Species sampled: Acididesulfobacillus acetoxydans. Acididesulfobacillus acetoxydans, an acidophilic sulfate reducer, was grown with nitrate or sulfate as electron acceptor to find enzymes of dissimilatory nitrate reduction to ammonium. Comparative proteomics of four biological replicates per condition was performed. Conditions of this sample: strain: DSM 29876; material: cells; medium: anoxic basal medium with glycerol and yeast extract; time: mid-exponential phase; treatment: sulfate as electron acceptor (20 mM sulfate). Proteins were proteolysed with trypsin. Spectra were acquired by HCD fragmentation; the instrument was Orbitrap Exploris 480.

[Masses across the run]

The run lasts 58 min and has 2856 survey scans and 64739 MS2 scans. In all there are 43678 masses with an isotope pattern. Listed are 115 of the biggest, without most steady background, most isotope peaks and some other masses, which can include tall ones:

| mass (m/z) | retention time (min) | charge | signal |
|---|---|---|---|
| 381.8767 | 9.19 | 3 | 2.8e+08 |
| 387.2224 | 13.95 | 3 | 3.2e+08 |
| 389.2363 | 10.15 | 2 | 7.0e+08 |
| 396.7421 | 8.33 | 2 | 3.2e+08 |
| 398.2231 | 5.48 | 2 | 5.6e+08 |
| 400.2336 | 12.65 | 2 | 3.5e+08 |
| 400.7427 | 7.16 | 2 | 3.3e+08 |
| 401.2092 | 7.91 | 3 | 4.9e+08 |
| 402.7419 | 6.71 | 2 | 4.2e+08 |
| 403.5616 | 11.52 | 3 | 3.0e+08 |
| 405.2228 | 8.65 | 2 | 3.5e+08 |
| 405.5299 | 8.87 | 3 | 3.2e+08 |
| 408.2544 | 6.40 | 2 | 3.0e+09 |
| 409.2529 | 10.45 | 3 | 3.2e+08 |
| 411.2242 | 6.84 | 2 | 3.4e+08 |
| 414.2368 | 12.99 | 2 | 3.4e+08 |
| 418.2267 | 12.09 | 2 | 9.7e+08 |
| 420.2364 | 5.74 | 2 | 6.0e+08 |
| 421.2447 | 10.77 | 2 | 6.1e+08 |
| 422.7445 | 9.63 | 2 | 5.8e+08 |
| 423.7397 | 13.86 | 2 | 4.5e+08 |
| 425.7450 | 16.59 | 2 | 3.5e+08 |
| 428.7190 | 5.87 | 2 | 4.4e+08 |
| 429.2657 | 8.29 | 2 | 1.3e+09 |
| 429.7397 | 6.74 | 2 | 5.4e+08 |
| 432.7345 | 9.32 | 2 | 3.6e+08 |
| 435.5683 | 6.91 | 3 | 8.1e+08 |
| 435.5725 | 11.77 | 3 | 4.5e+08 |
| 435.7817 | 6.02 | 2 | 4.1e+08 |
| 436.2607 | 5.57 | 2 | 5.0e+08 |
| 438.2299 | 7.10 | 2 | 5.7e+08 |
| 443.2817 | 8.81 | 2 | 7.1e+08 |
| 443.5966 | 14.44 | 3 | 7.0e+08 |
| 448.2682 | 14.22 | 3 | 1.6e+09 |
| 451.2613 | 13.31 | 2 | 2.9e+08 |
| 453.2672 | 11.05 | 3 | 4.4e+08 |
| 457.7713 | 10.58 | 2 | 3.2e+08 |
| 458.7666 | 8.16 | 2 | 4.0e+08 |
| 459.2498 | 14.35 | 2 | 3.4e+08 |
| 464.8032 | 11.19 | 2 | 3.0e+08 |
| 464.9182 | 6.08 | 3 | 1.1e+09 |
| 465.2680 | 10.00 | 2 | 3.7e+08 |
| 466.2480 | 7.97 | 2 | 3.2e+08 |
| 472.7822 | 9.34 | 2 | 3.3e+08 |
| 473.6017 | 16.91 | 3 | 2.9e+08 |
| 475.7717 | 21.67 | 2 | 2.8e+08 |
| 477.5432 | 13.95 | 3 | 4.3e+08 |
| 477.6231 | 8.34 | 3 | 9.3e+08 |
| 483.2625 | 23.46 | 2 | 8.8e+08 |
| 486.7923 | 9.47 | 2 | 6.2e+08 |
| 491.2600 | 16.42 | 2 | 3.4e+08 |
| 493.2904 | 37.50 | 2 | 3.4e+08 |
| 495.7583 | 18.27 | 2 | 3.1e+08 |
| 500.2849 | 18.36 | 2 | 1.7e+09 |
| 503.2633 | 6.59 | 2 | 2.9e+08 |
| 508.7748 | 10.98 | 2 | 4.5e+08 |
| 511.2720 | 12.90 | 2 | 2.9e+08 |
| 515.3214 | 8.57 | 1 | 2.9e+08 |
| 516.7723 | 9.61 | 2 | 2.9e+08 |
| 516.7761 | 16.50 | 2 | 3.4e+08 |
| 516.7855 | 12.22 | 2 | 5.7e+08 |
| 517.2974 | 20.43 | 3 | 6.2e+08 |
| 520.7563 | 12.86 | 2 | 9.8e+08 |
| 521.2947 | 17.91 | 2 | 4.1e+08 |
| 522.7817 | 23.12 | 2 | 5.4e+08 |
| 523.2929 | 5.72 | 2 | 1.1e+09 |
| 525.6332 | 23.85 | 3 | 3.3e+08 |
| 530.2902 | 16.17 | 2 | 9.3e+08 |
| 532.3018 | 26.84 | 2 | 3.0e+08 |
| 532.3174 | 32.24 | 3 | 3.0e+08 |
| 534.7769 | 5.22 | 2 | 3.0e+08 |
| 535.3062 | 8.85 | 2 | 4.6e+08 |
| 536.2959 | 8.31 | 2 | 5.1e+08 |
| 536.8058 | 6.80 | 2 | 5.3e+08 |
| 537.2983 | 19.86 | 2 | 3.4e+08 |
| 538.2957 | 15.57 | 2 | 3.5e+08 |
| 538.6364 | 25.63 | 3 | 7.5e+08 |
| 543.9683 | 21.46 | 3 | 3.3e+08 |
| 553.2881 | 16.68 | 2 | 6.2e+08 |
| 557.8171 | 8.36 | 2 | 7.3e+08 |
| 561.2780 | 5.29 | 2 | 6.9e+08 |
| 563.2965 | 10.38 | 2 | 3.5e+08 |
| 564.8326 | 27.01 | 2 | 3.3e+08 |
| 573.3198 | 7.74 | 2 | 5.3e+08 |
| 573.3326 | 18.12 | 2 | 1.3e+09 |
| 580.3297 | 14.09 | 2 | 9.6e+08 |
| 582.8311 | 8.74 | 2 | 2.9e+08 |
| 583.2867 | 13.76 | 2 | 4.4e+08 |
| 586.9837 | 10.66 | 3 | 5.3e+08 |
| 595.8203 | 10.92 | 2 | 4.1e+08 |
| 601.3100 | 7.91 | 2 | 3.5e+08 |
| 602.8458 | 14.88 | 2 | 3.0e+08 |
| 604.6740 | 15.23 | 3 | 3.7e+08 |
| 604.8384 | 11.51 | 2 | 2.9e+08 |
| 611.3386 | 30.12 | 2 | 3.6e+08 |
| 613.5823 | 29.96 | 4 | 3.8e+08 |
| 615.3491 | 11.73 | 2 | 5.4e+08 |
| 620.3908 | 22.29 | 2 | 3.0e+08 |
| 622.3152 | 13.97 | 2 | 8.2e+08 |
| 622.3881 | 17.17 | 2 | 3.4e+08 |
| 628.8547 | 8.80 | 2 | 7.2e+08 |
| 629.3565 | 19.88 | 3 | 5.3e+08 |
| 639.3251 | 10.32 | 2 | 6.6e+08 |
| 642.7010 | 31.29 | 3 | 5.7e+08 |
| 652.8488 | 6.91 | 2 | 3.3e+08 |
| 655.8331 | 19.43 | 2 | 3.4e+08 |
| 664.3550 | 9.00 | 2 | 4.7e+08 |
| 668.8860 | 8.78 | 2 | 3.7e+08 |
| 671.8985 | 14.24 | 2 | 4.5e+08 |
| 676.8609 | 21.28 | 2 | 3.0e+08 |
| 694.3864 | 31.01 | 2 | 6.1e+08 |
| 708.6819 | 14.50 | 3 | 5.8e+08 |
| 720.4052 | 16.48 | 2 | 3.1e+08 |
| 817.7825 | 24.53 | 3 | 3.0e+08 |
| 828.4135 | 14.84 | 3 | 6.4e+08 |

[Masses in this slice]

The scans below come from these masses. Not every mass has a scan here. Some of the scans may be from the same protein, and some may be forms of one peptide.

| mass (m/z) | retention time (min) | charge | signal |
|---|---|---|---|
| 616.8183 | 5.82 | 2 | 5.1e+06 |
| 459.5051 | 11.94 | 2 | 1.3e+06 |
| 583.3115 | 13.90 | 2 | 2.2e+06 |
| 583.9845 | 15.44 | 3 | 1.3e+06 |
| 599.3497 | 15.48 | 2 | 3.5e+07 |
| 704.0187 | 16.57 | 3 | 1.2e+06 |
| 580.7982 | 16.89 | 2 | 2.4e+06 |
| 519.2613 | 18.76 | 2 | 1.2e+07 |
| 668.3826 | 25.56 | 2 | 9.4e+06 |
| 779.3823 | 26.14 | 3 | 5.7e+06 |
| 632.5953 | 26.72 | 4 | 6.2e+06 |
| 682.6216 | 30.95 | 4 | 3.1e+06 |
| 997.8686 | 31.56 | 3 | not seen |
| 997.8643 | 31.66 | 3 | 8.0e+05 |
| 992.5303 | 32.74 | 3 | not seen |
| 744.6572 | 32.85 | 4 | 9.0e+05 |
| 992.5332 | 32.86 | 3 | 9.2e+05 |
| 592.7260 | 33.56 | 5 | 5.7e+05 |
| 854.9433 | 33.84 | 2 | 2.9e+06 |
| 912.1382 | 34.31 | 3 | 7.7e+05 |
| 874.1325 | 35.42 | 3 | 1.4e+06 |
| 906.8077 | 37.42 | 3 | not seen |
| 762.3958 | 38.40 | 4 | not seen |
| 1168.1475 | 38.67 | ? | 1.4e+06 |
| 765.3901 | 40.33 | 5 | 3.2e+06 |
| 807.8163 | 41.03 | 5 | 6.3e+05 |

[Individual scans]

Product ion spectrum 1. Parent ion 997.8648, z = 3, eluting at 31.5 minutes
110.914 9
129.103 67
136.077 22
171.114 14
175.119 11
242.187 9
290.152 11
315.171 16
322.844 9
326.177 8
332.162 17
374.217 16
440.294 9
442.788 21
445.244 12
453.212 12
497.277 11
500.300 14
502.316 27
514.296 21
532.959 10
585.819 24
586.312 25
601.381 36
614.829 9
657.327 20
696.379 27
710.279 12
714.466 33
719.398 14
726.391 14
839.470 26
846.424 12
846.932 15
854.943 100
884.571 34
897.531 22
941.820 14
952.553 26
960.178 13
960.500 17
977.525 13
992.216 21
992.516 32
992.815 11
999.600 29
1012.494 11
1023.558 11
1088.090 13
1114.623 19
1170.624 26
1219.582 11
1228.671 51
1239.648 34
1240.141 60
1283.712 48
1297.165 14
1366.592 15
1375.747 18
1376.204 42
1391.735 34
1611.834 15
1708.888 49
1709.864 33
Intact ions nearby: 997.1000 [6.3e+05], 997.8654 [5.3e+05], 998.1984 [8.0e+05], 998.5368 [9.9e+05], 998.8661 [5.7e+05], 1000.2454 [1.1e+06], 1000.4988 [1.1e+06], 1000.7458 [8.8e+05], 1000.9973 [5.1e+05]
Rank 1: IKGTNPDLIW(+31.99)LPGYYNDDGLIVKQAR
Confidence: highly likely
Fragment ions:
- 136.077: Y immonium
- 171.114: internal-GL
- 175.119: y_1+
- 242.187: b_2+
- 332.162: internal-IW(+31.99)
- 374.217: y_3+
- 442.788: y_8++
- 445.244: internal-LIW(+31.99)
- 497.277: b_5-NH3+
- 500.300: y_9++
- 502.316: y_4+
- 514.296: b_5+
- 585.819: b_10++
- 601.381: y_5+
- 614.829: y_11++
- 657.327: internal-PDLIW(+31.99)
- 696.379: y_12++
- 710.279: internal-PGYYND
- 714.466: y_6+
- 719.398: b_13++
- 726.391: b_7+
- 839.470: b_8+
- 846.424: y_15-NH3++
- 846.932: y_15-NH3++ isotope
- 854.943: y_15++
- 884.571: y_8+
- 952.553: b_9+
- 999.600: y_9+
- 1114.623: y_10+
- 1170.624: b_10+
- 1228.671: y_11+
- 1239.648: y_21++
- 1240.141: y_21++ isotope
- 1283.712: b_11+
- 1391.735: y_12+
- 1611.834: y_14+
- 1708.888: y_15+

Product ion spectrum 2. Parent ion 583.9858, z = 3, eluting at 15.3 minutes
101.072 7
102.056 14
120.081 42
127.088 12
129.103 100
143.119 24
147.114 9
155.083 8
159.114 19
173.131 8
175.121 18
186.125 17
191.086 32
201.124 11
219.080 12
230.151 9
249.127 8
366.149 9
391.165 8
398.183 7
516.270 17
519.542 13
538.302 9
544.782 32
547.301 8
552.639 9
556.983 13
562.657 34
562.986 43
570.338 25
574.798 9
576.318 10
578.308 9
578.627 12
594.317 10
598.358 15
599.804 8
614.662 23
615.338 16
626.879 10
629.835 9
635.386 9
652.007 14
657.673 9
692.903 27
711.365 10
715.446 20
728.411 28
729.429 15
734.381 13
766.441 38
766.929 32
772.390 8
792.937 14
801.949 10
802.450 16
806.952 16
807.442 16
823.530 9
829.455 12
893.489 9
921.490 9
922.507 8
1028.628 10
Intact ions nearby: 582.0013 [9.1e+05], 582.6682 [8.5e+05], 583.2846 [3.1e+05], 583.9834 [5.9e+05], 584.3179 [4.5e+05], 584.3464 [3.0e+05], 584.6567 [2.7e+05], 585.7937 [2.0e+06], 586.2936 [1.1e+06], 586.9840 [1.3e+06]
Rank 1: M(+15.99)AFDQINAKGGVLGGKK
Confidence: highly likely
Fragment ions:
- 101.072: Q immonium
- 120.081: F immonium
- 129.103: y_1-H2O+
- 147.114: y_1+
- 155.083: b_2-CH4SO+
- 191.086: a_2+
- 219.080: b_2+
- 366.149: b_3+
- 391.165: internal-FDQ
- 578.308: p-NH3+++
- 626.879: y_13-NH3++
- 635.386: y_13++
- 692.903: y_14++
- 715.446: y_8+
- 766.441: y_15++
- 792.937: y_16-H2O++
- 801.949: y_16++
- 802.450: y_16++ isotope
- 1028.628: y_11+

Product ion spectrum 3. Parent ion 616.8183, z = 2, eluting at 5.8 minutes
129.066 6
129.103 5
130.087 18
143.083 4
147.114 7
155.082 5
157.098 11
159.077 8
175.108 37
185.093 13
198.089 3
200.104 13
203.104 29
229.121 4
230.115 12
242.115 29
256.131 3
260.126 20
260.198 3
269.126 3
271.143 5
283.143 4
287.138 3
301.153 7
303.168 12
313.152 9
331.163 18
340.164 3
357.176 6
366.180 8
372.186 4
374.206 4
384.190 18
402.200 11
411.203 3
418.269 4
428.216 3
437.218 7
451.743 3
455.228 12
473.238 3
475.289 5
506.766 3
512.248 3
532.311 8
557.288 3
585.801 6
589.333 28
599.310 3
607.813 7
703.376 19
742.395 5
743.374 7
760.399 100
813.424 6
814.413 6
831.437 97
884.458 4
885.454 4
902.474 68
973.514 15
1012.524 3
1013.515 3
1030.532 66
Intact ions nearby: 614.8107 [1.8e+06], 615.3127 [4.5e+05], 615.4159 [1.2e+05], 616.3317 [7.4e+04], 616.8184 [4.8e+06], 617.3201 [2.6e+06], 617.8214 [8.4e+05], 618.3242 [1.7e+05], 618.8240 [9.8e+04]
Rank 1: TTGAAAGNGGGGTIK
Confidence: almost certain
Fragment ions:
- 129.066: internal-GA
- 129.103: y_1-H2O+
- 130.087: y_1-NH3+
- 143.083: internal-AA
- 147.114: y_1+
- 159.077: internal-TG
- 175.108: a_2+
- 185.093: b_2-H2O+
- 200.104: internal-GAA
- 203.104: b_2+
- 230.115: internal-TGA
- 242.115: b_3-H2O+
- 260.126: b_3+
- 260.198: y_2+
- 271.143: internal-GAAA
- 301.153: internal-TGAA
- 303.168: a_4+
- 313.152: b_4-H2O+
- 331.163: b_4+
- 372.186: y_9-NH3++
- 374.206: a_5+
- 384.190: b_5-H2O+
- 402.200: b_5+
- 418.269: y_4+
- 451.743: y_11++
- 455.228: b_6-H2O+
- 473.238: b_6+
- 475.289: y_5+
- 506.766: y_13-H2O++
- 512.248: b_7-H2O+
- 532.311: y_6+
- 557.288: y_14-H2O++
- 589.333: y_7+
- 607.813: p-H2O++
- 703.376: y_8+
- 742.395: y_9-H2O+
- 743.374: y_9-NH3+
- 760.399: y_9+
- 813.424: y_10-H2O+
- 814.413: y_10-NH3+
- 831.437: y_10+
- 884.458: y_11-H2O+
- 885.454: y_11-NH3+
- 902.474: y_11+
- 973.514: y_12+
- 1012.524: y_13-H2O+
- 1013.515: y_13-NH3+
- 1030.532: y_13+

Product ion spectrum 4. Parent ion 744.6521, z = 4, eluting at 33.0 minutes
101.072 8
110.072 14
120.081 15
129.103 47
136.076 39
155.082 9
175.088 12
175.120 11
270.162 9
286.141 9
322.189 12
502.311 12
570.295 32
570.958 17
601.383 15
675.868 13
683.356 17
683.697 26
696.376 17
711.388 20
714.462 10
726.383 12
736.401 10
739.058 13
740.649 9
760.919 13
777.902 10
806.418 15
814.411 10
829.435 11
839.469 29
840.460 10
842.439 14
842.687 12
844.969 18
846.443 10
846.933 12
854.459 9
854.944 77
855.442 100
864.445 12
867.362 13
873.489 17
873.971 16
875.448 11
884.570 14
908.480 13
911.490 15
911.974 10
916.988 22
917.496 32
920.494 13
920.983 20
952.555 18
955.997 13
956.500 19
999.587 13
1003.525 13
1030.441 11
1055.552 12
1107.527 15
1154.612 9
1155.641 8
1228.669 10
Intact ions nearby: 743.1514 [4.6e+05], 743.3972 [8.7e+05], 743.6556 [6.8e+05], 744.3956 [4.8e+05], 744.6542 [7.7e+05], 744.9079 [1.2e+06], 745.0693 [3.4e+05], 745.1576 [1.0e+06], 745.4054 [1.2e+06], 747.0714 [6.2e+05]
Relative to scan 1, this peptide measures about 15.99 Da lighter. Recurring here: scan 1's y_4+, y_5+, y_6+, y_8+, y_9+, y_11+, y_12++ and y_15++. Shifted by that mass, divided by the ion's charge: scan 1's b_10+ to 1154.612, b_13++ to 711.388.
Rank 1: IKGTNPDLIW(+15.99)LPGYYNDDGLIVKQAR
Confidence: highly likely
Fragment ions:
- 101.072: Q immonium
- 136.076: Y immonium
- 175.120: y_1+
- 286.141: internal-DGL
- 502.311: y_4+
- 570.295: y_15+++
- 601.383: y_5+
- 696.376: y_12++
- 711.388: b_13++
- 714.462: y_6+
- 726.383: b_7+
- 777.902: y_13++
- 806.418: y_14++
- 839.469: b_8+
- 854.944: y_15++
- 855.442: y_15++ isotope
- 884.570: y_8+
- 911.490: y_16++
- 952.555: b_9+
- 999.587: y_9+
- 1003.525: y_17-H2O++
- 1154.612: b_10+
- 1228.669: y_11+

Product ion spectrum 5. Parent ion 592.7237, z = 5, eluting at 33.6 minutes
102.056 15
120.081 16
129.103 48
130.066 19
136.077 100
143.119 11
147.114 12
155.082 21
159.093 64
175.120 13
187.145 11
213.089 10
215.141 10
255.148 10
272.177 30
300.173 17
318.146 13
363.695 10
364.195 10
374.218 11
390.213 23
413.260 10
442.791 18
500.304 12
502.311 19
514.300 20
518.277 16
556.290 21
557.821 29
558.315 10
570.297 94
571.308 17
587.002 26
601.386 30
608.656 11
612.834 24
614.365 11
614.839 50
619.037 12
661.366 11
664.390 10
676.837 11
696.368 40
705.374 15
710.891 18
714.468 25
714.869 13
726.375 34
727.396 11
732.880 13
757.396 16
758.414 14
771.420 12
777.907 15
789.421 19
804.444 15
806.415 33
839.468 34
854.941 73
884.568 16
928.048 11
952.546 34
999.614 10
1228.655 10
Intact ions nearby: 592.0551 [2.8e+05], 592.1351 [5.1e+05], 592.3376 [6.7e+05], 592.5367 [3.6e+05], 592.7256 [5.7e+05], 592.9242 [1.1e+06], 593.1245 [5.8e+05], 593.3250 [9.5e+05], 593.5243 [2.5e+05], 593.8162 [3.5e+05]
Against scan 4, this peptide measures about 16.00 Da lighter. Shared peaks include that scan's y_6+, y_8+, y_11+, y_12++, y_13++, y_14++, y_15++ and y_15+++.
Rank 1: IKGTNPDLIWLPGYYNDDGLIVKQAR
Confidence: almost certain
Fragment ions:
- 136.077: Y immonium
- 155.082: internal-PG
- 159.093: W immonium
- 175.120: y_1+
- 213.089: internal-PD
- 272.177: internal-IW-CO
- 300.173: internal-IW
- 318.146: internal-PGY
- 363.695: b_7++
- 374.218: y_3+
- 413.260: internal-LIW
- 442.791: y_8++
- 500.304: y_9++
- 502.311: y_4+
- 514.300: b_5+
- 557.821: y_10++
- 570.297: y_15+++
- 601.386: y_5+
- 614.839: y_11++
- 696.368: y_12++
- 714.468: y_6+
- 726.375: b_7+
- 777.907: y_13++
- 806.415: y_14++
- 839.468: b_8+
- 854.941: y_15++
- 884.568: y_8+
- 952.546: b_9+
- 999.614: y_9+
- 1228.655: y_11+

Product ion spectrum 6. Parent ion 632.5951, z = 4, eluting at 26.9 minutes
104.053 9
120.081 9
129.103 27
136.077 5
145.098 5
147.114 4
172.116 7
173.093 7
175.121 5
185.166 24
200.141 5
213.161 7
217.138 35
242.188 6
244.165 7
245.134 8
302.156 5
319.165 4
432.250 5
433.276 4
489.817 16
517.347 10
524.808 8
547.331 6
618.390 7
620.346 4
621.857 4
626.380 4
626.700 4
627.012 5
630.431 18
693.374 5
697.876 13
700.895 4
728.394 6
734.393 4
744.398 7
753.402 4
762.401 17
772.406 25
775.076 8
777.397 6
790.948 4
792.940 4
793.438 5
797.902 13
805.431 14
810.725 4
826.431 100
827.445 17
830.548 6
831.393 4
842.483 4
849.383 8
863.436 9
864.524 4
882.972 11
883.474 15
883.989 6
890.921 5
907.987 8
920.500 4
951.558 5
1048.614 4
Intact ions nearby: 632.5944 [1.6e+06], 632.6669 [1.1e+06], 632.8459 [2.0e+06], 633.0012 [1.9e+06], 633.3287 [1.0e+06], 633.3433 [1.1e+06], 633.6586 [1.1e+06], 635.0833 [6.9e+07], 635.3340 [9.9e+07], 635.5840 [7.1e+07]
Rank 1: IVDQEKYASGDKDFTSILTRIK
Confidence: highly likely
Fragment ions:
- 120.081: F immonium
- 129.103: y_1-H2O+
- 136.077: Y immonium
- 147.114: y_1+
- 185.166: a_2+
- 200.141: y_3-NH3++
- 213.161: b_2+
- 242.188: y_2-H2O+
- 517.347: y_4+
- 630.431: y_5+
- 772.406: y_20+++
- 790.948: y_14++
- 805.431: y_21+++
- 830.548: y_7+
- 907.987: y_16++

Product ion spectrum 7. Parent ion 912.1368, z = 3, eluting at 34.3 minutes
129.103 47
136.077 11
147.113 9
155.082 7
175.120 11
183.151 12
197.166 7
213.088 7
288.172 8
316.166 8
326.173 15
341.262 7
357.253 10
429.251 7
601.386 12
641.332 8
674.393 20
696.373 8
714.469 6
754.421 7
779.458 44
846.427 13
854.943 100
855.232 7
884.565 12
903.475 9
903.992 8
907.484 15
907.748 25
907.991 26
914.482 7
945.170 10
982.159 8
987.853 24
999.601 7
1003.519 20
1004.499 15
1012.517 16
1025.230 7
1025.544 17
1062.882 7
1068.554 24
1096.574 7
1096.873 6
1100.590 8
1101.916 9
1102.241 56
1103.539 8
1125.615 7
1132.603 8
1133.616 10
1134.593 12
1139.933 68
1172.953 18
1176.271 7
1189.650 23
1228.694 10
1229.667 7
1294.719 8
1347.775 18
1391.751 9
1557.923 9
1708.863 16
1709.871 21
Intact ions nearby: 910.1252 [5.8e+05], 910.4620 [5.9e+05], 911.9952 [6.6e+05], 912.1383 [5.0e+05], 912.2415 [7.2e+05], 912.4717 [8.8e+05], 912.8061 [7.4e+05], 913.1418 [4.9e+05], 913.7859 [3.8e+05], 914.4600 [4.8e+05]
Rank 1: GTNPDLIW(+15.99)LPGYYNDDGLIVKQAR
Confidence: about even
Fragment ions:
- 136.077: Y immonium
- 175.120: y_1+
- 326.173: internal-PDL
- 429.251: internal-LIW(+15.99)
- 601.386: y_5+
- 641.332: internal-PDLIW(+15.99)
- 696.373: y_12++
- 714.469: y_6+
- 754.421: internal-PDLIW(+15.99)L
- 846.427: y_15-NH3++
- 854.943: y_15++
- 884.565: y_8+
- 999.601: y_9+
- 1003.519: y_17-H2O++
- 1012.517: y_17++
- 1125.615: y_19++
- 1228.694: y_11+
- 1391.751: y_12+
- 1708.863: y_15+
- 1709.871: y_15+ isotope

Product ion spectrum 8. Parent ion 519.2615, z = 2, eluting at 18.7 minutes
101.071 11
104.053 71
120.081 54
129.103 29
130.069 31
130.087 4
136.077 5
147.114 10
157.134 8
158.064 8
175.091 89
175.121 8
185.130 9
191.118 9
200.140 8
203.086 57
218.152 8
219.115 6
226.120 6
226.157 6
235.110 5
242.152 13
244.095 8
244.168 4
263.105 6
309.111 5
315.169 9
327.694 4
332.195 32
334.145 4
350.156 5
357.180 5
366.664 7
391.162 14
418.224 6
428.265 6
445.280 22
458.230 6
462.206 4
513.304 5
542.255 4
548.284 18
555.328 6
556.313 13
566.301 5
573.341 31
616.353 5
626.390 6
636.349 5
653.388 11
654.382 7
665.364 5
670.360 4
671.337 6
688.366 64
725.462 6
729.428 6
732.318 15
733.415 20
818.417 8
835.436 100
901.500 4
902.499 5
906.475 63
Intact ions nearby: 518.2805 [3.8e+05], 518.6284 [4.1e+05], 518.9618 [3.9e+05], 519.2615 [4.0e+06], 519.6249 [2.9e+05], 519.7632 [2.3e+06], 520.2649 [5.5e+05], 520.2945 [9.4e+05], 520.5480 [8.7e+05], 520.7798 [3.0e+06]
Rank 1: MAFDQINAK
Confidence: almost certain
Fragment ions:
- 101.071: Q immonium
- 104.053: M immonium
- 120.081: F immonium
- 129.103: y_1-H2O+
- 130.087: y_1-NH3+
- 147.114: y_1+
- 175.091: a_2+
- 191.118: internal-AF-CO
- 200.140: y_2-H2O+
- 203.086: b_2+
- 218.152: y_2+
- 219.115: internal-AF
- 235.110: internal-FD-CO
- 242.152: internal-QI
- 244.095: internal-DQ
- 263.105: internal-FD
- 315.169: y_3-NH3+
- 332.195: y_3+
- 334.145: internal-AFD
- 350.156: b_3+
- 357.180: internal-DQI
- 391.162: internal-FDQ
- 418.224: y_7++
- 445.280: y_4+
- 556.313: y_5-NH3+
- 573.341: y_5+
- 670.360: y_6-H2O+
- 671.337: y_6-NH3+
- 688.366: y_6+
- 818.417: y_7-NH3+
- 835.436: y_7+
- 906.475: y_8+

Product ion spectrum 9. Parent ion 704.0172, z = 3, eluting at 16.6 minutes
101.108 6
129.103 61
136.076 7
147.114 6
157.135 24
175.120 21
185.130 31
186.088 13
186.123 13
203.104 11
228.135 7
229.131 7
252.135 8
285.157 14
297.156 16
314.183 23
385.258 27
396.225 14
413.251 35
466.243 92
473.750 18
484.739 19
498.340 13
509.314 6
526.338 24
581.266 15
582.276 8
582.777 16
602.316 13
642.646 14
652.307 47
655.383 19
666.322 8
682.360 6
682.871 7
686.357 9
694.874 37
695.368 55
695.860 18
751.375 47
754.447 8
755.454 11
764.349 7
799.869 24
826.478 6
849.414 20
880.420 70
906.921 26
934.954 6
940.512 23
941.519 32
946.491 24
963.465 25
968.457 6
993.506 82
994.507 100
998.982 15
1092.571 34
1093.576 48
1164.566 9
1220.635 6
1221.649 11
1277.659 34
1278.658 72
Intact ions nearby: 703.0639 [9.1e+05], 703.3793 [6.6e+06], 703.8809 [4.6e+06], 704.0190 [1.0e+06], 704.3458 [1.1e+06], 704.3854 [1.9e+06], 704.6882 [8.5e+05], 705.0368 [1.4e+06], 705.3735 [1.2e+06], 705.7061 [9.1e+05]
Rank 1: LALDVADNKSDPGEATTAATK + a sodium ion in place of a proton (+21.982 Da) (site open)
Confidence: about even
Fragment ions:
- 101.108: K immonium
- 129.103: y_1-H2O+
- 147.114: y_1+
- 157.135: a_2+
- 185.130: b_2+
- 473.750: y_10++
- 582.777: b_11++
- 642.646: y_19+++
- 666.322: y_20+++
- 764.349: y_15++
- 799.869: y_16++
- 849.414: y_17++
- 906.921: y_18++
- 940.512: b_9+
- 946.491: y_10+
- 963.465: y_19++
- 998.982: y_20++
- 1164.566: b_11+

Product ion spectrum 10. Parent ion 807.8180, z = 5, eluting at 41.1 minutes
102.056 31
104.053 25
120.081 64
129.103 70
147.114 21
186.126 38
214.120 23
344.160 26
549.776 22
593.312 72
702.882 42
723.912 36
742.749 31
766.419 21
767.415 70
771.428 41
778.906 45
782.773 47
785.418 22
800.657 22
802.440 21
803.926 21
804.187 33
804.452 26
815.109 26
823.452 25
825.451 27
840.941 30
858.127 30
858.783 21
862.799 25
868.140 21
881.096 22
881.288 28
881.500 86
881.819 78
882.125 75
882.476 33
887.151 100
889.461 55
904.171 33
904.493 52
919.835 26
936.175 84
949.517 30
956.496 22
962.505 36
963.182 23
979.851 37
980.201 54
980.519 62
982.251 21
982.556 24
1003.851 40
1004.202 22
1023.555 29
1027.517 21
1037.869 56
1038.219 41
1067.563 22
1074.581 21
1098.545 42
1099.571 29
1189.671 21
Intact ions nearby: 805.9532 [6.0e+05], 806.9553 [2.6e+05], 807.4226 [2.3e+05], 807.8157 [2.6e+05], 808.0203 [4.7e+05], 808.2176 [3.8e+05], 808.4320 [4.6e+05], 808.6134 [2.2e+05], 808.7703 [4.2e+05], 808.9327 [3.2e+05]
Rank 1: VGGDLELTGGQAMFGQEAQNGIKMAFDQINAKGGVLGGKK
Confidence: highly likely
Fragment ions:
- 102.056: E immonium
- 104.053: M immonium
- 120.081: F immonium
- 129.103: a_2+
- 147.114: y_1+
- 186.126: a_3+
- 214.120: b_3+
- 344.160: internal-TGGQ
- 766.419: y_15++
- 767.415: b_8-H2O+
- 785.418: b_8+
- 825.451: y_24+++
- 868.140: y_25+++
- 887.151: y_26+++
- 936.175: y_27+++
- 979.851: y_28+++
- 1027.517: b_11+
- 1098.545: b_12+

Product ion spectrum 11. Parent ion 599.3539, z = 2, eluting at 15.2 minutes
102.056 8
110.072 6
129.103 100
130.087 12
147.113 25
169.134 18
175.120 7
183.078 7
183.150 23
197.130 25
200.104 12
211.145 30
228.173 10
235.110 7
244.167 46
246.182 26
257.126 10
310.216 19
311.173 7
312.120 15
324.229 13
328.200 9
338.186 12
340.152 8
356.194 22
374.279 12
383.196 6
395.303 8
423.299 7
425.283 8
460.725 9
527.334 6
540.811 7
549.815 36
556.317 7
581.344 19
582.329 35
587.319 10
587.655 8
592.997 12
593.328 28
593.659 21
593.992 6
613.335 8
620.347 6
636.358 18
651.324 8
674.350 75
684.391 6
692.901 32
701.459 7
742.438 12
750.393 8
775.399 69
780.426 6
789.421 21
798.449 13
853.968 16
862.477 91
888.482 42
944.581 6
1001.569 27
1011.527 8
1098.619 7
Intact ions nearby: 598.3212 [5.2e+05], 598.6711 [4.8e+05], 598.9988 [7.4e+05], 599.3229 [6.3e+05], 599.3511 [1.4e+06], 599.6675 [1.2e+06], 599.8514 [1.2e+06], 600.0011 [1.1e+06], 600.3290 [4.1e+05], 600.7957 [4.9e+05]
Rank 1: VPLITPSGTNAK
Confidence: highly likely
Fragment ions:
- 129.103: y_1-H2O+
- 130.087: y_1-NH3+
- 147.113: y_1+
- 169.134: a_2+
- 197.130: b_2+
- 310.216: b_3+
- 324.229: internal-PLI
- 395.303: a_4+
- 423.299: b_4+
- 540.811: y_11-H2O++
- 549.815: y_11++
- 674.350: y_7+
- 775.399: y_8+
- 888.482: y_9+
- 1001.569: y_10+
- 1098.619: y_11+

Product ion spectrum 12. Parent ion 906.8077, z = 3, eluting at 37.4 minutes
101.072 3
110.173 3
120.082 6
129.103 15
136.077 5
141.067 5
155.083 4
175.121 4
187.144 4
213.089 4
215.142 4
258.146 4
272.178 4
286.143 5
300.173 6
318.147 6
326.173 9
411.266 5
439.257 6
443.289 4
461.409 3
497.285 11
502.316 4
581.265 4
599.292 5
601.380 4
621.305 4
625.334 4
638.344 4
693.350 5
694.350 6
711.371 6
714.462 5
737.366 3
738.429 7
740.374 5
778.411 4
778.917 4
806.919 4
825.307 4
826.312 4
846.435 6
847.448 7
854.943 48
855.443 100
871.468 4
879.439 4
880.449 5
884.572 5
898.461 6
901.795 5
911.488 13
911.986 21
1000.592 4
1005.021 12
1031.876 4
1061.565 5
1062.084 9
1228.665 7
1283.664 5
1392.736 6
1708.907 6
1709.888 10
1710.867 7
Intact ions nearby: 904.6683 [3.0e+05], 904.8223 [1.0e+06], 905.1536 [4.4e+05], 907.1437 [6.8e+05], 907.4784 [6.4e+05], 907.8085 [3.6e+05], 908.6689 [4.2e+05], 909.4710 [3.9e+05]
Relative to scan 5, this peptide measures about 241.18 Da lighter. Shared peaks include scan 5's y_1+, y_4+, y_5+, y_6+, y_8+, y_11+ and y_15++. Shifted by that mass: scan 5's b_9+ to 711.371 (b_7+ here).
Rank 1: GTNPDLIWLPGYYNDDGLIVKQAR
Confidence: highly likely
Fragment ions:
- 101.072: Q immonium
- 136.077: Y immonium
- 141.067: b_2-H2O+
- 175.121: y_1+
- 286.143: internal-DGL
- 318.147: internal-PGY
- 326.173: internal-PDL
- 439.257: internal-PDLI
- 502.316: y_4+
- 581.265: b_6-NH3+
- 601.380: y_5+
- 625.334: internal-PDLIW
- 693.350: b_7-H2O+
- 694.350: b_7-NH3+
- 711.371: b_7+
- 714.462: y_6+
- 846.435: y_15-NH3++
- 854.943: y_15++
- 879.439: b_8-H2O+
- 884.572: y_8+
- 911.488: y_16++
- 911.986: y_16++ isotope
- 1228.665: y_11+
- 1708.907: y_15+

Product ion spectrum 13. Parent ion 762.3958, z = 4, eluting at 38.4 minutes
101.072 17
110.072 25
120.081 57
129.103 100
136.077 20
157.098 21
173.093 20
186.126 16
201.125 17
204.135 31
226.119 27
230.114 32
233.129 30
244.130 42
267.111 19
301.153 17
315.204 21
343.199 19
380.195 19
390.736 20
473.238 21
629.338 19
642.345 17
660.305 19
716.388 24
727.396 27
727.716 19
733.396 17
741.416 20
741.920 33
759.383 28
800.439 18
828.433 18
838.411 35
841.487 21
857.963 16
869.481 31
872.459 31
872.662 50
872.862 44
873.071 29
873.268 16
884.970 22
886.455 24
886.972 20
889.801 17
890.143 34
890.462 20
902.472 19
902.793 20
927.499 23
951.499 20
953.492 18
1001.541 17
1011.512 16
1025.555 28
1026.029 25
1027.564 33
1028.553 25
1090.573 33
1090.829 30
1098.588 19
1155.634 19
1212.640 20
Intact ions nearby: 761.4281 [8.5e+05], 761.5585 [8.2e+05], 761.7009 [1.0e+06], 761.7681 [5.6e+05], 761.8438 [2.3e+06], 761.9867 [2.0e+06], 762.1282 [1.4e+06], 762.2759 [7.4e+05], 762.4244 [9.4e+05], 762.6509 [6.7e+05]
Rank 1: TAAVIVDQKSDYAKGLADTFISNFTAGGGK at M+1
Confidence: about even
Next best: TAAVIVDQ(+0.98)KSDYAKGLADTFISNFTAGGGK (less likely)
A deamidated peptide is hard to tell from a heavier isotope of the unmodified one.
Fragment ions, taking the likeliest candidate:
- 101.072: Q immonium
- 120.081: F immonium
- 129.103: y_1-H2O+
- 136.077: Y immonium
- 173.093: b_2+
- 186.126: y_2-H2O+
- 204.135: y_2+
- 226.119: b_3-H2O+
- 230.114: internal-TAG
- 244.130: b_3+
- 301.153: y_4-NH3+
- 315.204: a_4+
- 343.199: b_4+
- 473.238: y_6-NH3+
- 838.411: y_9+
- 857.963: b_17-NH3++
- 886.455: b_25+++
- 951.499: y_10+

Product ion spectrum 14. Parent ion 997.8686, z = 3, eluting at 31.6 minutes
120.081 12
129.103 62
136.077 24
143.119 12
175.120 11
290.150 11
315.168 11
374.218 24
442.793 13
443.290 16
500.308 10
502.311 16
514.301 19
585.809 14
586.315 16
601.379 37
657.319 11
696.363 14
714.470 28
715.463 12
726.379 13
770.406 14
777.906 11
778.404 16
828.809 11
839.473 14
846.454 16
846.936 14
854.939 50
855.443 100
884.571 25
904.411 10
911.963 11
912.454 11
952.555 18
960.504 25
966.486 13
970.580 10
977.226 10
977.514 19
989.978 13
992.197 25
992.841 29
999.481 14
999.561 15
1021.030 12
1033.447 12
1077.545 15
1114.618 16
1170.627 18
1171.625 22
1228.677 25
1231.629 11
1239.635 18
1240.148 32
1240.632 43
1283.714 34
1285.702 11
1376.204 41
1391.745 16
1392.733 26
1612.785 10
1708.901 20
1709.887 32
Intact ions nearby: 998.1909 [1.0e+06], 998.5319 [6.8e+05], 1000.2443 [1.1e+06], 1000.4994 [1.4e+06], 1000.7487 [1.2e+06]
Same precursor as scan 1 and at about the same time. Shared peaks include that scan's y_9++, y_10+, y_11+, y_12+, y_12++, y_15+, y_15++ and y_21++.
Rank 1: IKGTNPDLIW(+31.99)LPGYYNDDGLIVKQAR
Confidence: highly likely
Fragment ions:
- 136.077: Y immonium
- 175.120: y_1+
- 374.218: y_3+
- 442.793: y_8++
- 500.308: y_9++
- 502.311: y_4+
- 514.301: b_5+
- 585.809: b_10++
- 586.315: b_10++ isotope
- 601.379: y_5+
- 696.363: y_12++
- 714.470: y_6+
- 726.379: b_7+
- 777.906: y_13++
- 778.404: y_13++ isotope
- 839.473: b_8+
- 854.939: y_15++
- 855.443: y_15++ isotope
- 884.571: y_8+
- 952.555: b_9+
- 992.197: p-NH3+++
- 1114.618: y_10+
- 1170.627: b_10+
- 1171.625: b_10+ isotope
- 1228.677: y_11+
- 1239.635: y_21++
- 1240.148: y_21++ isotope
- 1283.714: b_11+
- 1391.745: y_12+
- 1708.901: y_15+

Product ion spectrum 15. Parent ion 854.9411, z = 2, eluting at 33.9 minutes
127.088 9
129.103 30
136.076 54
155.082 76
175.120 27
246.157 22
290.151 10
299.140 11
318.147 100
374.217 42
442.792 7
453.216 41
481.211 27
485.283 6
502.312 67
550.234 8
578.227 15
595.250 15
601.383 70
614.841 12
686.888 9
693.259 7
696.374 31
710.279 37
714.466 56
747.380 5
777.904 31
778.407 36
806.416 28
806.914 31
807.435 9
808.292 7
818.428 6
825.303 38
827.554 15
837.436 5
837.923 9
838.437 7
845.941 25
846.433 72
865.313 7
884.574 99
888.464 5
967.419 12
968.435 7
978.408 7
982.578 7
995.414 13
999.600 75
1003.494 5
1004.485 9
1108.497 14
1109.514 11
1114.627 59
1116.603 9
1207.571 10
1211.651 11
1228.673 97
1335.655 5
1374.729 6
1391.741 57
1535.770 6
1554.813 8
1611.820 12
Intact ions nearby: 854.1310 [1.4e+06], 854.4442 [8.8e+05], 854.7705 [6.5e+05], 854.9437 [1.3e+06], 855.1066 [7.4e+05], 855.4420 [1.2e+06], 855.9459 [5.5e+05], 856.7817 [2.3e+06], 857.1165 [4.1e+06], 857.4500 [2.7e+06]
Relative to scan 12, this peptide measures about 1009.53 Da lighter. Shared peaks include that scan's y_1+, y_4+, y_5+, y_6+, y_8+ and y_11+.
Rank 1: PGYYNDDGLIVKQAR
Confidence: almost certain
Fragment ions:
- 127.088: a_2+
- 136.076: Y immonium
- 155.082: b_2+
- 175.120: y_1+
- 246.157: y_2+
- 290.151: a_3+
- 318.147: b_3+
- 374.217: y_3+
- 442.792: y_8++
- 453.216: a_4+
- 481.211: b_4+
- 485.283: y_4-NH3+
- 502.312: y_4+
- 578.227: b_5-NH3+
- 595.250: b_5+
- 601.383: y_5+
- 614.841: y_11++
- 693.259: b_6-NH3+
- 696.374: y_12++
- 710.279: b_6+
- 714.466: y_6+
- 777.904: y_13++
- 778.407: y_13++ isotope
- 806.416: y_14++
- 806.914: y_14++ isotope
- 808.292: b_7-NH3+
- 825.303: b_7+
- 827.554: y_7+
- 845.941: p-H2O++
- 846.433: p-NH3++
- 865.313: b_8-NH3+
- 884.574: y_8+
- 967.419: a_9+
- 982.578: y_9-NH3+
- 995.414: b_9+
- 999.600: y_9+
- 1108.497: b_10+
- 1114.627: y_10+
- 1207.571: b_11+
- 1211.651: y_11-NH3+
- 1228.673: y_11+
- 1335.655: b_12+
- 1391.741: y_12+
- 1554.813: y_13+
- 1611.820: y_14+

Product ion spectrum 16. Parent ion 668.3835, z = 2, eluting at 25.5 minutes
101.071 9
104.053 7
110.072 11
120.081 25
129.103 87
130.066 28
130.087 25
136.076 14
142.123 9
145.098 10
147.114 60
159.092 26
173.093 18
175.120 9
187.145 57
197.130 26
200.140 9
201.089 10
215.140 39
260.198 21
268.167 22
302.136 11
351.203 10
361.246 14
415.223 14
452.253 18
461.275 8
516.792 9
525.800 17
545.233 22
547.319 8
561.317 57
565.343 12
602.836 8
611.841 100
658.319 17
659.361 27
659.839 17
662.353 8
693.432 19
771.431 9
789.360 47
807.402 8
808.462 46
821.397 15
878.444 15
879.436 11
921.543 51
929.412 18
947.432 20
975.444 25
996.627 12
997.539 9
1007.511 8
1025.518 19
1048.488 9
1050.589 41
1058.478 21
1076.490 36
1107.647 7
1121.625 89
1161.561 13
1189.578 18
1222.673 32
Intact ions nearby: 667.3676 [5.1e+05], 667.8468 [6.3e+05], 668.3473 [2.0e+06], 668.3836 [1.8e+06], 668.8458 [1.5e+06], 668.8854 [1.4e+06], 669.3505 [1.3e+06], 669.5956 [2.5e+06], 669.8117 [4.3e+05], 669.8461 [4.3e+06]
Rank 1: ITAELDKLTGFK
Confidence: almost certain
Fragment ions:
- 120.081: F immonium
- 129.103: y_1-H2O+
- 130.087: y_1-NH3+
- 145.098: internal-TA-CO
- 147.114: y_1+
- 173.093: internal-TA
- 187.145: a_2+
- 197.130: b_2-H2O+
- 201.089: internal-AE
- 215.140: b_2+
- 268.167: b_3-H2O+
- 302.136: internal-TAE
- 351.203: y_3+
- 415.223: b_4+
- 452.253: y_4+
- 461.275: y_8++
- 516.792: y_9-H2O++
- 525.800: y_9++
- 561.317: y_10++
- 565.343: y_5+
- 602.836: y_11-H2O++
- 611.841: y_11++
- 693.432: y_6+
- 771.431: b_7+
- 808.462: y_7+
- 921.543: y_8+
- 1050.589: y_9+
- 1121.625: y_10+
- 1222.673: y_11+

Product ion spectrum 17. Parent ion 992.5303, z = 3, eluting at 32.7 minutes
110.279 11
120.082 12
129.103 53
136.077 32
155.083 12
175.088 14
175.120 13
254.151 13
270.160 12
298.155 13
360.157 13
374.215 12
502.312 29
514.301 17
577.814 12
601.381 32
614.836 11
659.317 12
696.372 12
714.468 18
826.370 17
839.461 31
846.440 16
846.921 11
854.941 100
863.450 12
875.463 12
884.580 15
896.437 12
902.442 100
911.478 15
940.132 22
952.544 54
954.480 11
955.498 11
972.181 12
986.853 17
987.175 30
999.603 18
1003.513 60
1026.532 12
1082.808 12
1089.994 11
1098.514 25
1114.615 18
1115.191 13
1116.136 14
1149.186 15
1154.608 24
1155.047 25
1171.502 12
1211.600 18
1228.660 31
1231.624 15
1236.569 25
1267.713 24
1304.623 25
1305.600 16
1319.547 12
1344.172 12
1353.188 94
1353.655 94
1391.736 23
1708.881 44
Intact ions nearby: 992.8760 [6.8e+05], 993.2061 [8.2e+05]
The same neutral mass as scan 4, at another charge and at about the same time. Recurring here: that scan's y_5+, y_6+, y_8+, y_9+, y_11+, y_12++, y_15++ and y_16++.
Rank 1: IKGTNPDLIW(+15.99)LPGYYNDDGLIVKQAR
Confidence: highly likely
Fragment ions:
- 136.077: Y immonium
- 155.083: internal-PG
- 175.120: y_1+
- 374.215: y_3+
- 502.312: y_4+
- 514.301: b_5+
- 577.814: b_10++
- 601.381: y_5+
- 614.836: y_11++
- 696.372: y_12++
- 714.468: y_6+
- 839.461: b_8+
- 846.440: y_15-NH3++
- 854.941: y_15++
- 884.580: y_8+
- 911.478: y_16++
- 952.544: b_9+
- 986.853: p-NH3+++
- 999.603: y_9+
- 1003.513: y_17-H2O++
- 1114.615: y_10+
- 1154.608: b_10+
- 1228.660: y_11+
- 1231.624: y_21++
- 1267.713: b_11+
- 1391.736: y_12+
- 1708.881: y_15+

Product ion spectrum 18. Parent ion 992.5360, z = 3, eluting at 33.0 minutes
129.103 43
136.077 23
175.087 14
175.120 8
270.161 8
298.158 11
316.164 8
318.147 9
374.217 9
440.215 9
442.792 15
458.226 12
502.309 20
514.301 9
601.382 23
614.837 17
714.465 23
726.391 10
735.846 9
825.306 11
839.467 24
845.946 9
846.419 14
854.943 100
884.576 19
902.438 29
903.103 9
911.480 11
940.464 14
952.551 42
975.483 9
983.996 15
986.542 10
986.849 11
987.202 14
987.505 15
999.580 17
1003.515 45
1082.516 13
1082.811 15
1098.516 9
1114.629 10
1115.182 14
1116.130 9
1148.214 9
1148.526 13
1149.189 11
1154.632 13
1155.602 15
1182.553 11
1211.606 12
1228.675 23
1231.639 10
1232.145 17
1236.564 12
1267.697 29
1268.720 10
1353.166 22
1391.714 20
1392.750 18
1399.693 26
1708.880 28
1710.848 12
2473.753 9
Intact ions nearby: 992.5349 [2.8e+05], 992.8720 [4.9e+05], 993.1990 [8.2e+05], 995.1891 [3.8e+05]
The same neutral mass as scan 4, at another charge and at about the same time. Recurring here: that scan's y_1+, y_4+, y_5+, y_6+, y_8+, y_11+, y_15++ and y_16++.
Rank 1: IKGTNPDLIW(+15.99)LPGYYNDDGLIVKQAR
Confidence: highly likely
Fragment ions:
- 136.077: Y immonium
- 175.120: y_1+
- 318.147: internal-PGY
- 374.217: y_3+
- 440.215: internal-NPDL
- 442.792: y_8++
- 502.309: y_4+
- 514.301: b_5+
- 601.382: y_5+
- 614.837: y_11++
- 714.465: y_6+
- 726.391: b_7+
- 839.467: b_8+
- 845.946: y_15-H2O++
- 846.419: y_15-NH3++
- 854.943: y_15++
- 884.576: y_8+
- 911.480: y_16++
- 952.551: b_9+
- 986.542: p-H2O+++
- 986.849: p-NH3+++
- 1003.515: y_17-H2O++
- 1114.629: y_10+
- 1154.632: b_10+
- 1228.675: y_11+
- 1231.639: y_21++
- 1232.145: y_21++ isotope
- 1267.697: b_11+
- 1391.714: y_12+
- 1392.750: b_25-NH3++
- 1708.880: y_15+

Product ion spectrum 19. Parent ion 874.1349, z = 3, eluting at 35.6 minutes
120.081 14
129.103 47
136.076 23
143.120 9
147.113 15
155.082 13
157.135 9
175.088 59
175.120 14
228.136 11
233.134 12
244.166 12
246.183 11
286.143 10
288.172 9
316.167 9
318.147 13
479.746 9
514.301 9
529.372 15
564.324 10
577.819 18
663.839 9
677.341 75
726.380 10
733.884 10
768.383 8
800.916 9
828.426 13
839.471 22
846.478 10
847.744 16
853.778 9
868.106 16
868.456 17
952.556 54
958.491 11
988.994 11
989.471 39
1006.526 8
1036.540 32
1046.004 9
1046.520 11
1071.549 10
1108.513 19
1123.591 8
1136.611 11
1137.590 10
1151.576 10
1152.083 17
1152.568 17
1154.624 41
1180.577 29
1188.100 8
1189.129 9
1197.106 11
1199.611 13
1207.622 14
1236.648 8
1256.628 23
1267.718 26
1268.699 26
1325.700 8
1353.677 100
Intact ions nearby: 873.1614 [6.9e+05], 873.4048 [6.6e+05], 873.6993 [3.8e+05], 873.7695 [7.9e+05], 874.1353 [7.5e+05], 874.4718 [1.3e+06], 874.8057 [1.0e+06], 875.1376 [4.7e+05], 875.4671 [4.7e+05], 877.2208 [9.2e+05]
Against scan 17, this peptide measures about 355.19 Da lighter. Shared peaks include scan 17's b_5+, b_8+, b_9+, b_10+, b_10++ and b_11+. Shifted by that mass, divided by the ion's charge: scan 17's y_12+ to 1036.540 (y_9+ here), y_15+ to 1353.677 (y_12+ here), y_15++ to 677.341 (y_12++ here), y_16++ to 733.884 (y_13++ here).
Rank 1: IKGTNPDLIW(+15.99)LPGYYNDDGLIVK
Confidence: highly likely
Fragment ions:
- 129.103: y_1-H2O+
- 136.076: Y immonium
- 147.113: y_1+
- 155.082: internal-PG
- 246.183: y_2+
- 286.143: internal-DGL
- 288.172: internal-IW(+15.99)-CO
- 316.167: internal-IW(+15.99)
- 318.147: internal-PGY
- 514.301: b_5+
- 529.372: y_5+
- 577.819: b_10++
- 677.341: y_12++
- 726.380: b_7+
- 733.884: y_13++
- 839.471: b_8+
- 868.456: p-NH3+++
- 952.556: b_9+
- 988.994: b_17++
- 1036.540: y_9+
- 1046.520: b_18++
- 1136.611: b_10-H2O+
- 1137.590: b_10-NH3+
- 1152.568: y_20-H2O++
- 1154.624: b_10+
- 1188.100: b_21++
- 1199.611: y_10+
- 1256.628: y_11+
- 1267.718: b_11+
- 1353.677: y_12+

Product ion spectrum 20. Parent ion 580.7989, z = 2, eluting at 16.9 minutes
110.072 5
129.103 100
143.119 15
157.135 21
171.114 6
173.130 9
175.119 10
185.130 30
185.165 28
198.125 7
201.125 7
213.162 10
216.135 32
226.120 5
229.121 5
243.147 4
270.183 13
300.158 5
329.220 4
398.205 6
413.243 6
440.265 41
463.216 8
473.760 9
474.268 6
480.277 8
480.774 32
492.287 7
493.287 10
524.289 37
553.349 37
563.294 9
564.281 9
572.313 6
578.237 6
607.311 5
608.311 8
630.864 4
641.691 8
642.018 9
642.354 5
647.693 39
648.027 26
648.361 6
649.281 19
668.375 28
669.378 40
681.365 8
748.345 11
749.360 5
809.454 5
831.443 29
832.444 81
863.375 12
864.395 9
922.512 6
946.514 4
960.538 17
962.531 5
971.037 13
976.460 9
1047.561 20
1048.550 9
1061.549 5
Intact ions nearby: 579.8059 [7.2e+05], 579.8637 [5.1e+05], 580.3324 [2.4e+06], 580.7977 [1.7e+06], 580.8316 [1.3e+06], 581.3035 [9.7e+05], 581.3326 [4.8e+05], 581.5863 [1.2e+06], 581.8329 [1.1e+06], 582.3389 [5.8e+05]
Rank 1: LALDVADNKSD
Confidence: highly likely
Fragment ions:
- 157.135: a_2+
- 185.130: b_2+
- 413.243: b_4+
- 463.216: y_4+
- 578.237: y_5+
- 649.281: y_6+
- 748.345: y_7+
- 863.375: y_8+
- 922.512: b_9-H2O+
- 976.460: y_9+

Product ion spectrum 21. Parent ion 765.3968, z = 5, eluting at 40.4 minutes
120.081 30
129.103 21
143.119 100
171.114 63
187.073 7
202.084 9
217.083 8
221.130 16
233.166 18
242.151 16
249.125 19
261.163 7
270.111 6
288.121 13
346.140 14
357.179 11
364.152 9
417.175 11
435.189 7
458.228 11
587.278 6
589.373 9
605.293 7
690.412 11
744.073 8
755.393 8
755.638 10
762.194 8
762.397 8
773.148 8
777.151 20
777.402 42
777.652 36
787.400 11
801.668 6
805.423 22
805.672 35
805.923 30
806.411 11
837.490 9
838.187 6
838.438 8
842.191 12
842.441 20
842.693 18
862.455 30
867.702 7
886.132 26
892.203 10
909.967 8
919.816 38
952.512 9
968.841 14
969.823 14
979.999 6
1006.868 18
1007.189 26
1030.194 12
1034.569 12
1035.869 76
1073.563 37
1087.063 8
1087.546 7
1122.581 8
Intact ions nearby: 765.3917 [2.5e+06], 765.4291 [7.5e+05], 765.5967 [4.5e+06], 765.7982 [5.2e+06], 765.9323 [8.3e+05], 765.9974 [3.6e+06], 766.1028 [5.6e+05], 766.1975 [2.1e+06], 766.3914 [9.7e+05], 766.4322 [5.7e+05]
Rank 1: GLADTFISNFTAGGGKIVDQEKYASGDKDFTSILTR
Confidence: almost certain
Fragment ions:
- 120.081: F immonium
- 143.119: a_2+
- 171.114: b_2+
- 187.073: internal-AD
- 202.084: internal-SN
- 217.083: internal-DT
- 221.130: internal-TF-CO
- 233.166: internal-FI-CO
- 242.151: b_3+
- 249.125: internal-TF
- 261.163: internal-FI
- 270.111: internal-ADT-H2O
- 288.121: internal-ADT
- 346.140: internal-DTF-H2O
- 357.179: b_4+
- 364.152: internal-DTF
- 435.189: internal-ADTF
- 458.228: b_5+
- 587.278: b_6-H2O+
- 589.373: y_5+
- 605.293: b_6+
- 690.412: y_6+
- 787.400: y_14++
- 805.423: b_8+
- 837.490: y_7+
- 842.441: y_15-H2O++
- 862.455: y_24+++
- 886.132: y_25+++
- 919.816: y_26+++
- 952.512: y_8+
- 968.841: y_27+++
- 979.999: y_17++
- 1006.868: y_28+++
- 1035.869: y_29+++
- 1073.563: y_30+++
- 1087.063: y_19++
- 1122.581: y_31+++

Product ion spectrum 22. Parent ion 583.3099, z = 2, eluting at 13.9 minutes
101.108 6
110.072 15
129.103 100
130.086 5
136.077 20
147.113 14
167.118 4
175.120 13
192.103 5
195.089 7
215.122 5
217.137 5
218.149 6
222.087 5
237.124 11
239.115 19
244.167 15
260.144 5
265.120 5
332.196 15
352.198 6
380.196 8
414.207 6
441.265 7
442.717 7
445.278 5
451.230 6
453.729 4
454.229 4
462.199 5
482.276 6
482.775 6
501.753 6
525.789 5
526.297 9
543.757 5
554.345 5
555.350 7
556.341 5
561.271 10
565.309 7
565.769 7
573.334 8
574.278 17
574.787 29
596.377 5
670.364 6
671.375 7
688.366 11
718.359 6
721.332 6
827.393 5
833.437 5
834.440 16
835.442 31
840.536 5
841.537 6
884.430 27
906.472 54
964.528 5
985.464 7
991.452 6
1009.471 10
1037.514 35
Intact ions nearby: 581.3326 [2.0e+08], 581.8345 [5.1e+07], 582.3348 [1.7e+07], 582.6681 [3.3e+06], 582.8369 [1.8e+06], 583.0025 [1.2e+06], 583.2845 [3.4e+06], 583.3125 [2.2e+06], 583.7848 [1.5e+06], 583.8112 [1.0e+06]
Relative to scan 8, this peptide measures about 128.10 Da heavier. Recurring here: scan 8's y_1+, y_2+, y_3+, y_4+, y_5+, y_6+, y_7+ and y_8+.
Rank 1: KMAFDQINAK
Confidence: almost certain
Fragment ions:
- 101.108: a_1+
- 129.103: y_1-H2O+
- 130.086: y_1-NH3+
- 147.113: y_1+
- 218.149: y_2+
- 260.144: b_2+
- 332.196: y_3+
- 445.278: y_4+
- 462.199: internal-AFDQ
- 573.334: y_5+
- 574.787: p-NH3++
- 670.364: y_6-H2O+
- 688.366: y_6+
- 721.332: b_6+
- 835.442: y_7+
- 906.472: y_8+
- 1037.514: y_9+

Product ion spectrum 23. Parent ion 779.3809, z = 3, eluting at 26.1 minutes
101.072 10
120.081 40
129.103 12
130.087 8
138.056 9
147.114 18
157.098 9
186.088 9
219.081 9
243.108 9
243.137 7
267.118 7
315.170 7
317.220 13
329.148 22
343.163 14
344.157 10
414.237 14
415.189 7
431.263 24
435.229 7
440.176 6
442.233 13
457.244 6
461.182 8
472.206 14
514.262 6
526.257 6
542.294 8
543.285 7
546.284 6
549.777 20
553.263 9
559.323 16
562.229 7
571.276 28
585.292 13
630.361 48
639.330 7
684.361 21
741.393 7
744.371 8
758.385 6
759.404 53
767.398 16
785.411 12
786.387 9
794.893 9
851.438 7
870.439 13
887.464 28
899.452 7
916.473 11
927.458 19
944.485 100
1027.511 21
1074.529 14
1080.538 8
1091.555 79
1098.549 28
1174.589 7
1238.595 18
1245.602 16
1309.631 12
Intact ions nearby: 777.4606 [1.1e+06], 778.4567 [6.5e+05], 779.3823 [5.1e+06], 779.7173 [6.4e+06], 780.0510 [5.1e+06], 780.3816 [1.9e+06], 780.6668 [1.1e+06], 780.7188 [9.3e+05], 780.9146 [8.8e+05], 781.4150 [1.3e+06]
Against scan 10, the neutral mass is about 1698.93 Da lighter. Recurring here: scan 10's b_8+, b_11+, b_12+ and y_1+.
Rank 1: VGGDLELTGGQAM(+15.99)FGQEAQNGIK
Confidence: almost certain
Fragment ions:
- 101.072: Q immonium
- 120.081: F immonium
- 129.103: a_2+
- 130.087: y_1-NH3+
- 147.114: y_1+
- 157.098: b_2+
- 186.088: internal-GQ
- 219.081: internal-AM(+15.99)
- 243.108: internal-QN
- 243.137: internal-LE
- 317.220: y_3+
- 329.148: b_4+
- 343.163: internal-GGDL
- 344.157: internal-TGGQ
- 414.237: y_4-NH3+
- 431.263: y_4+
- 435.229: y_8-H2O++
- 442.233: b_5+
- 542.294: y_5-NH3+
- 543.285: a_6+
- 546.284: y_10++
- 553.263: b_6-H2O+
- 559.323: y_5+
- 571.276: b_6+
- 630.361: y_6+
- 684.361: b_7+
- 741.393: y_7-H2O+
- 759.404: y_7+
- 767.398: b_8-H2O+
- 785.411: b_8+
- 870.439: y_8-NH3+
- 887.464: y_8+
- 899.452: b_10+
- 927.458: y_9-NH3+
- 944.485: y_9+
- 1027.511: b_11+
- 1074.529: y_10-NH3+
- 1080.538: b_12-H2O+
- 1091.555: y_10+
- 1098.549: b_12+
- 1174.589: y_11-CH4SO+
- 1238.595: y_11+
- 1309.631: y_12+

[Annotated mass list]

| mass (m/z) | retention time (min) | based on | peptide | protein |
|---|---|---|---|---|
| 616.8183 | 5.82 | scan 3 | TTGAAAGNGGGGTIK | Extracellular ligand-binding receptor (A0A8S0XAH4) |
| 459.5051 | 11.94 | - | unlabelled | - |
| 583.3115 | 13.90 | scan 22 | KMAFDQINAK | Extracellular ligand-binding receptor (A0A8S0XAH4) |
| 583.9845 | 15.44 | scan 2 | M(+15.99)AFDQINAKGGVLGGKK | Extracellular ligand-binding receptor (A0A8S0XAH4) |
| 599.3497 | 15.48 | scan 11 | VPLITPSGTNAK | Extracellular ligand-binding receptor (A0A8S0XAH4) |
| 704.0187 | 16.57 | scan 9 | LALDVADNKSDPGEATTAATK with a sodium ion in place of a proton (+21.982 Da) (unlocalised) (only a guess) | Extracellular ligand-binding receptor (A0A8S0XAH4), if the peptide is right |
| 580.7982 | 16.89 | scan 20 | LALDVADNKSD | Extracellular ligand-binding receptor (A0A8S0XAH4) |
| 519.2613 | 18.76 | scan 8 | MAFDQINAK | Extracellular ligand-binding receptor (A0A8S0XAH4) |
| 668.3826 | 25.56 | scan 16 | ITAELDKLTGFK | Extracellular ligand-binding receptor (A0A8S0XAH4) |
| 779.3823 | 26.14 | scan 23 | VGGDLELTGGQAM(+15.99)FGQEAQNGIK | Extracellular ligand-binding receptor (A0A8S0XAH4) |
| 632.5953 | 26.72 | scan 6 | IVDQEKYASGDKDFTSILTRIK | Extracellular ligand-binding receptor (A0A8S0XAH4) |
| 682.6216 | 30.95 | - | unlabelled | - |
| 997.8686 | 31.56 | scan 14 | IKGTNPDLIW(+31.99)LPGYYNDDGLIVKQAR | Extracellular ligand-binding receptor (A0A8S0XAH4) |
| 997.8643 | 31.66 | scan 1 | IKGTNPDLIW(+31.99)LPGYYNDDGLIVKQAR | Extracellular ligand-binding receptor (A0A8S0XAH4) |
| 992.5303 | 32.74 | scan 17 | IKGTNPDLIW(+15.99)LPGYYNDDGLIVKQAR | Extracellular ligand-binding receptor (A0A8S0XAH4) |
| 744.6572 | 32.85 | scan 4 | IKGTNPDLIW(+15.99)LPGYYNDDGLIVKQAR | Extracellular ligand-binding receptor (A0A8S0XAH4) |
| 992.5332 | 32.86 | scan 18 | IKGTNPDLIW(+15.99)LPGYYNDDGLIVKQAR | Extracellular ligand-binding receptor (A0A8S0XAH4) |
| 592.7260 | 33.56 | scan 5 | IKGTNPDLIWLPGYYNDDGLIVKQAR | Extracellular ligand-binding receptor (A0A8S0XAH4) |
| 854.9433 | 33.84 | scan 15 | PGYYNDDGLIVKQAR | Extracellular ligand-binding receptor (A0A8S0XAH4) |
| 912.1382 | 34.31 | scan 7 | GTNPDLIW(+15.99)LPGYYNDDGLIVKQAR (only a guess) | Extracellular ligand-binding receptor (A0A8S0XAH4), if the peptide is right |
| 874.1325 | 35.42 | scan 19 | IKGTNPDLIW(+15.99)LPGYYNDDGLIVK | Extracellular ligand-binding receptor (A0A8S0XAH4) |
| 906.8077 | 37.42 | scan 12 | GTNPDLIWLPGYYNDDGLIVKQAR | Extracellular ligand-binding receptor (A0A8S0XAH4) |
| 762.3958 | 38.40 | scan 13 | TAAVIVDQKSDYAKGLADTFISNFTAGGGK at M+1 (only a guess) | Extracellular ligand-binding receptor (A0A8S0XAH4), if the peptide is right |
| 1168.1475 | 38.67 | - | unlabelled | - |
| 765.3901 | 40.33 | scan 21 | GLADTFISNFTAGGGKIVDQEKYASGDKDFTSILTR | Extracellular ligand-binding receptor (A0A8S0XAH4) |
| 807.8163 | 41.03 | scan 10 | VGGDLELTGGQAMFGQEAQNGIKMAFDQINAKGGVLGGKK | Extracellular ligand-binding receptor (A0A8S0XAH4) |

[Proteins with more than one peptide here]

- Scans 1, 2, 3, 4, 5, 6, 8, 10, 11, 12, 14, 15, 16, 17, 18, 19, 20, 21, 22 and 23: 15 peptides of Extracellular ligand-binding receptor (DEACI_0435, A0A8S0XAH4). These scans cover residues 23-88, 128-139, 192-253 and 341-352 of its 390 residues. Scans 7, 9 and 13 may belong here too.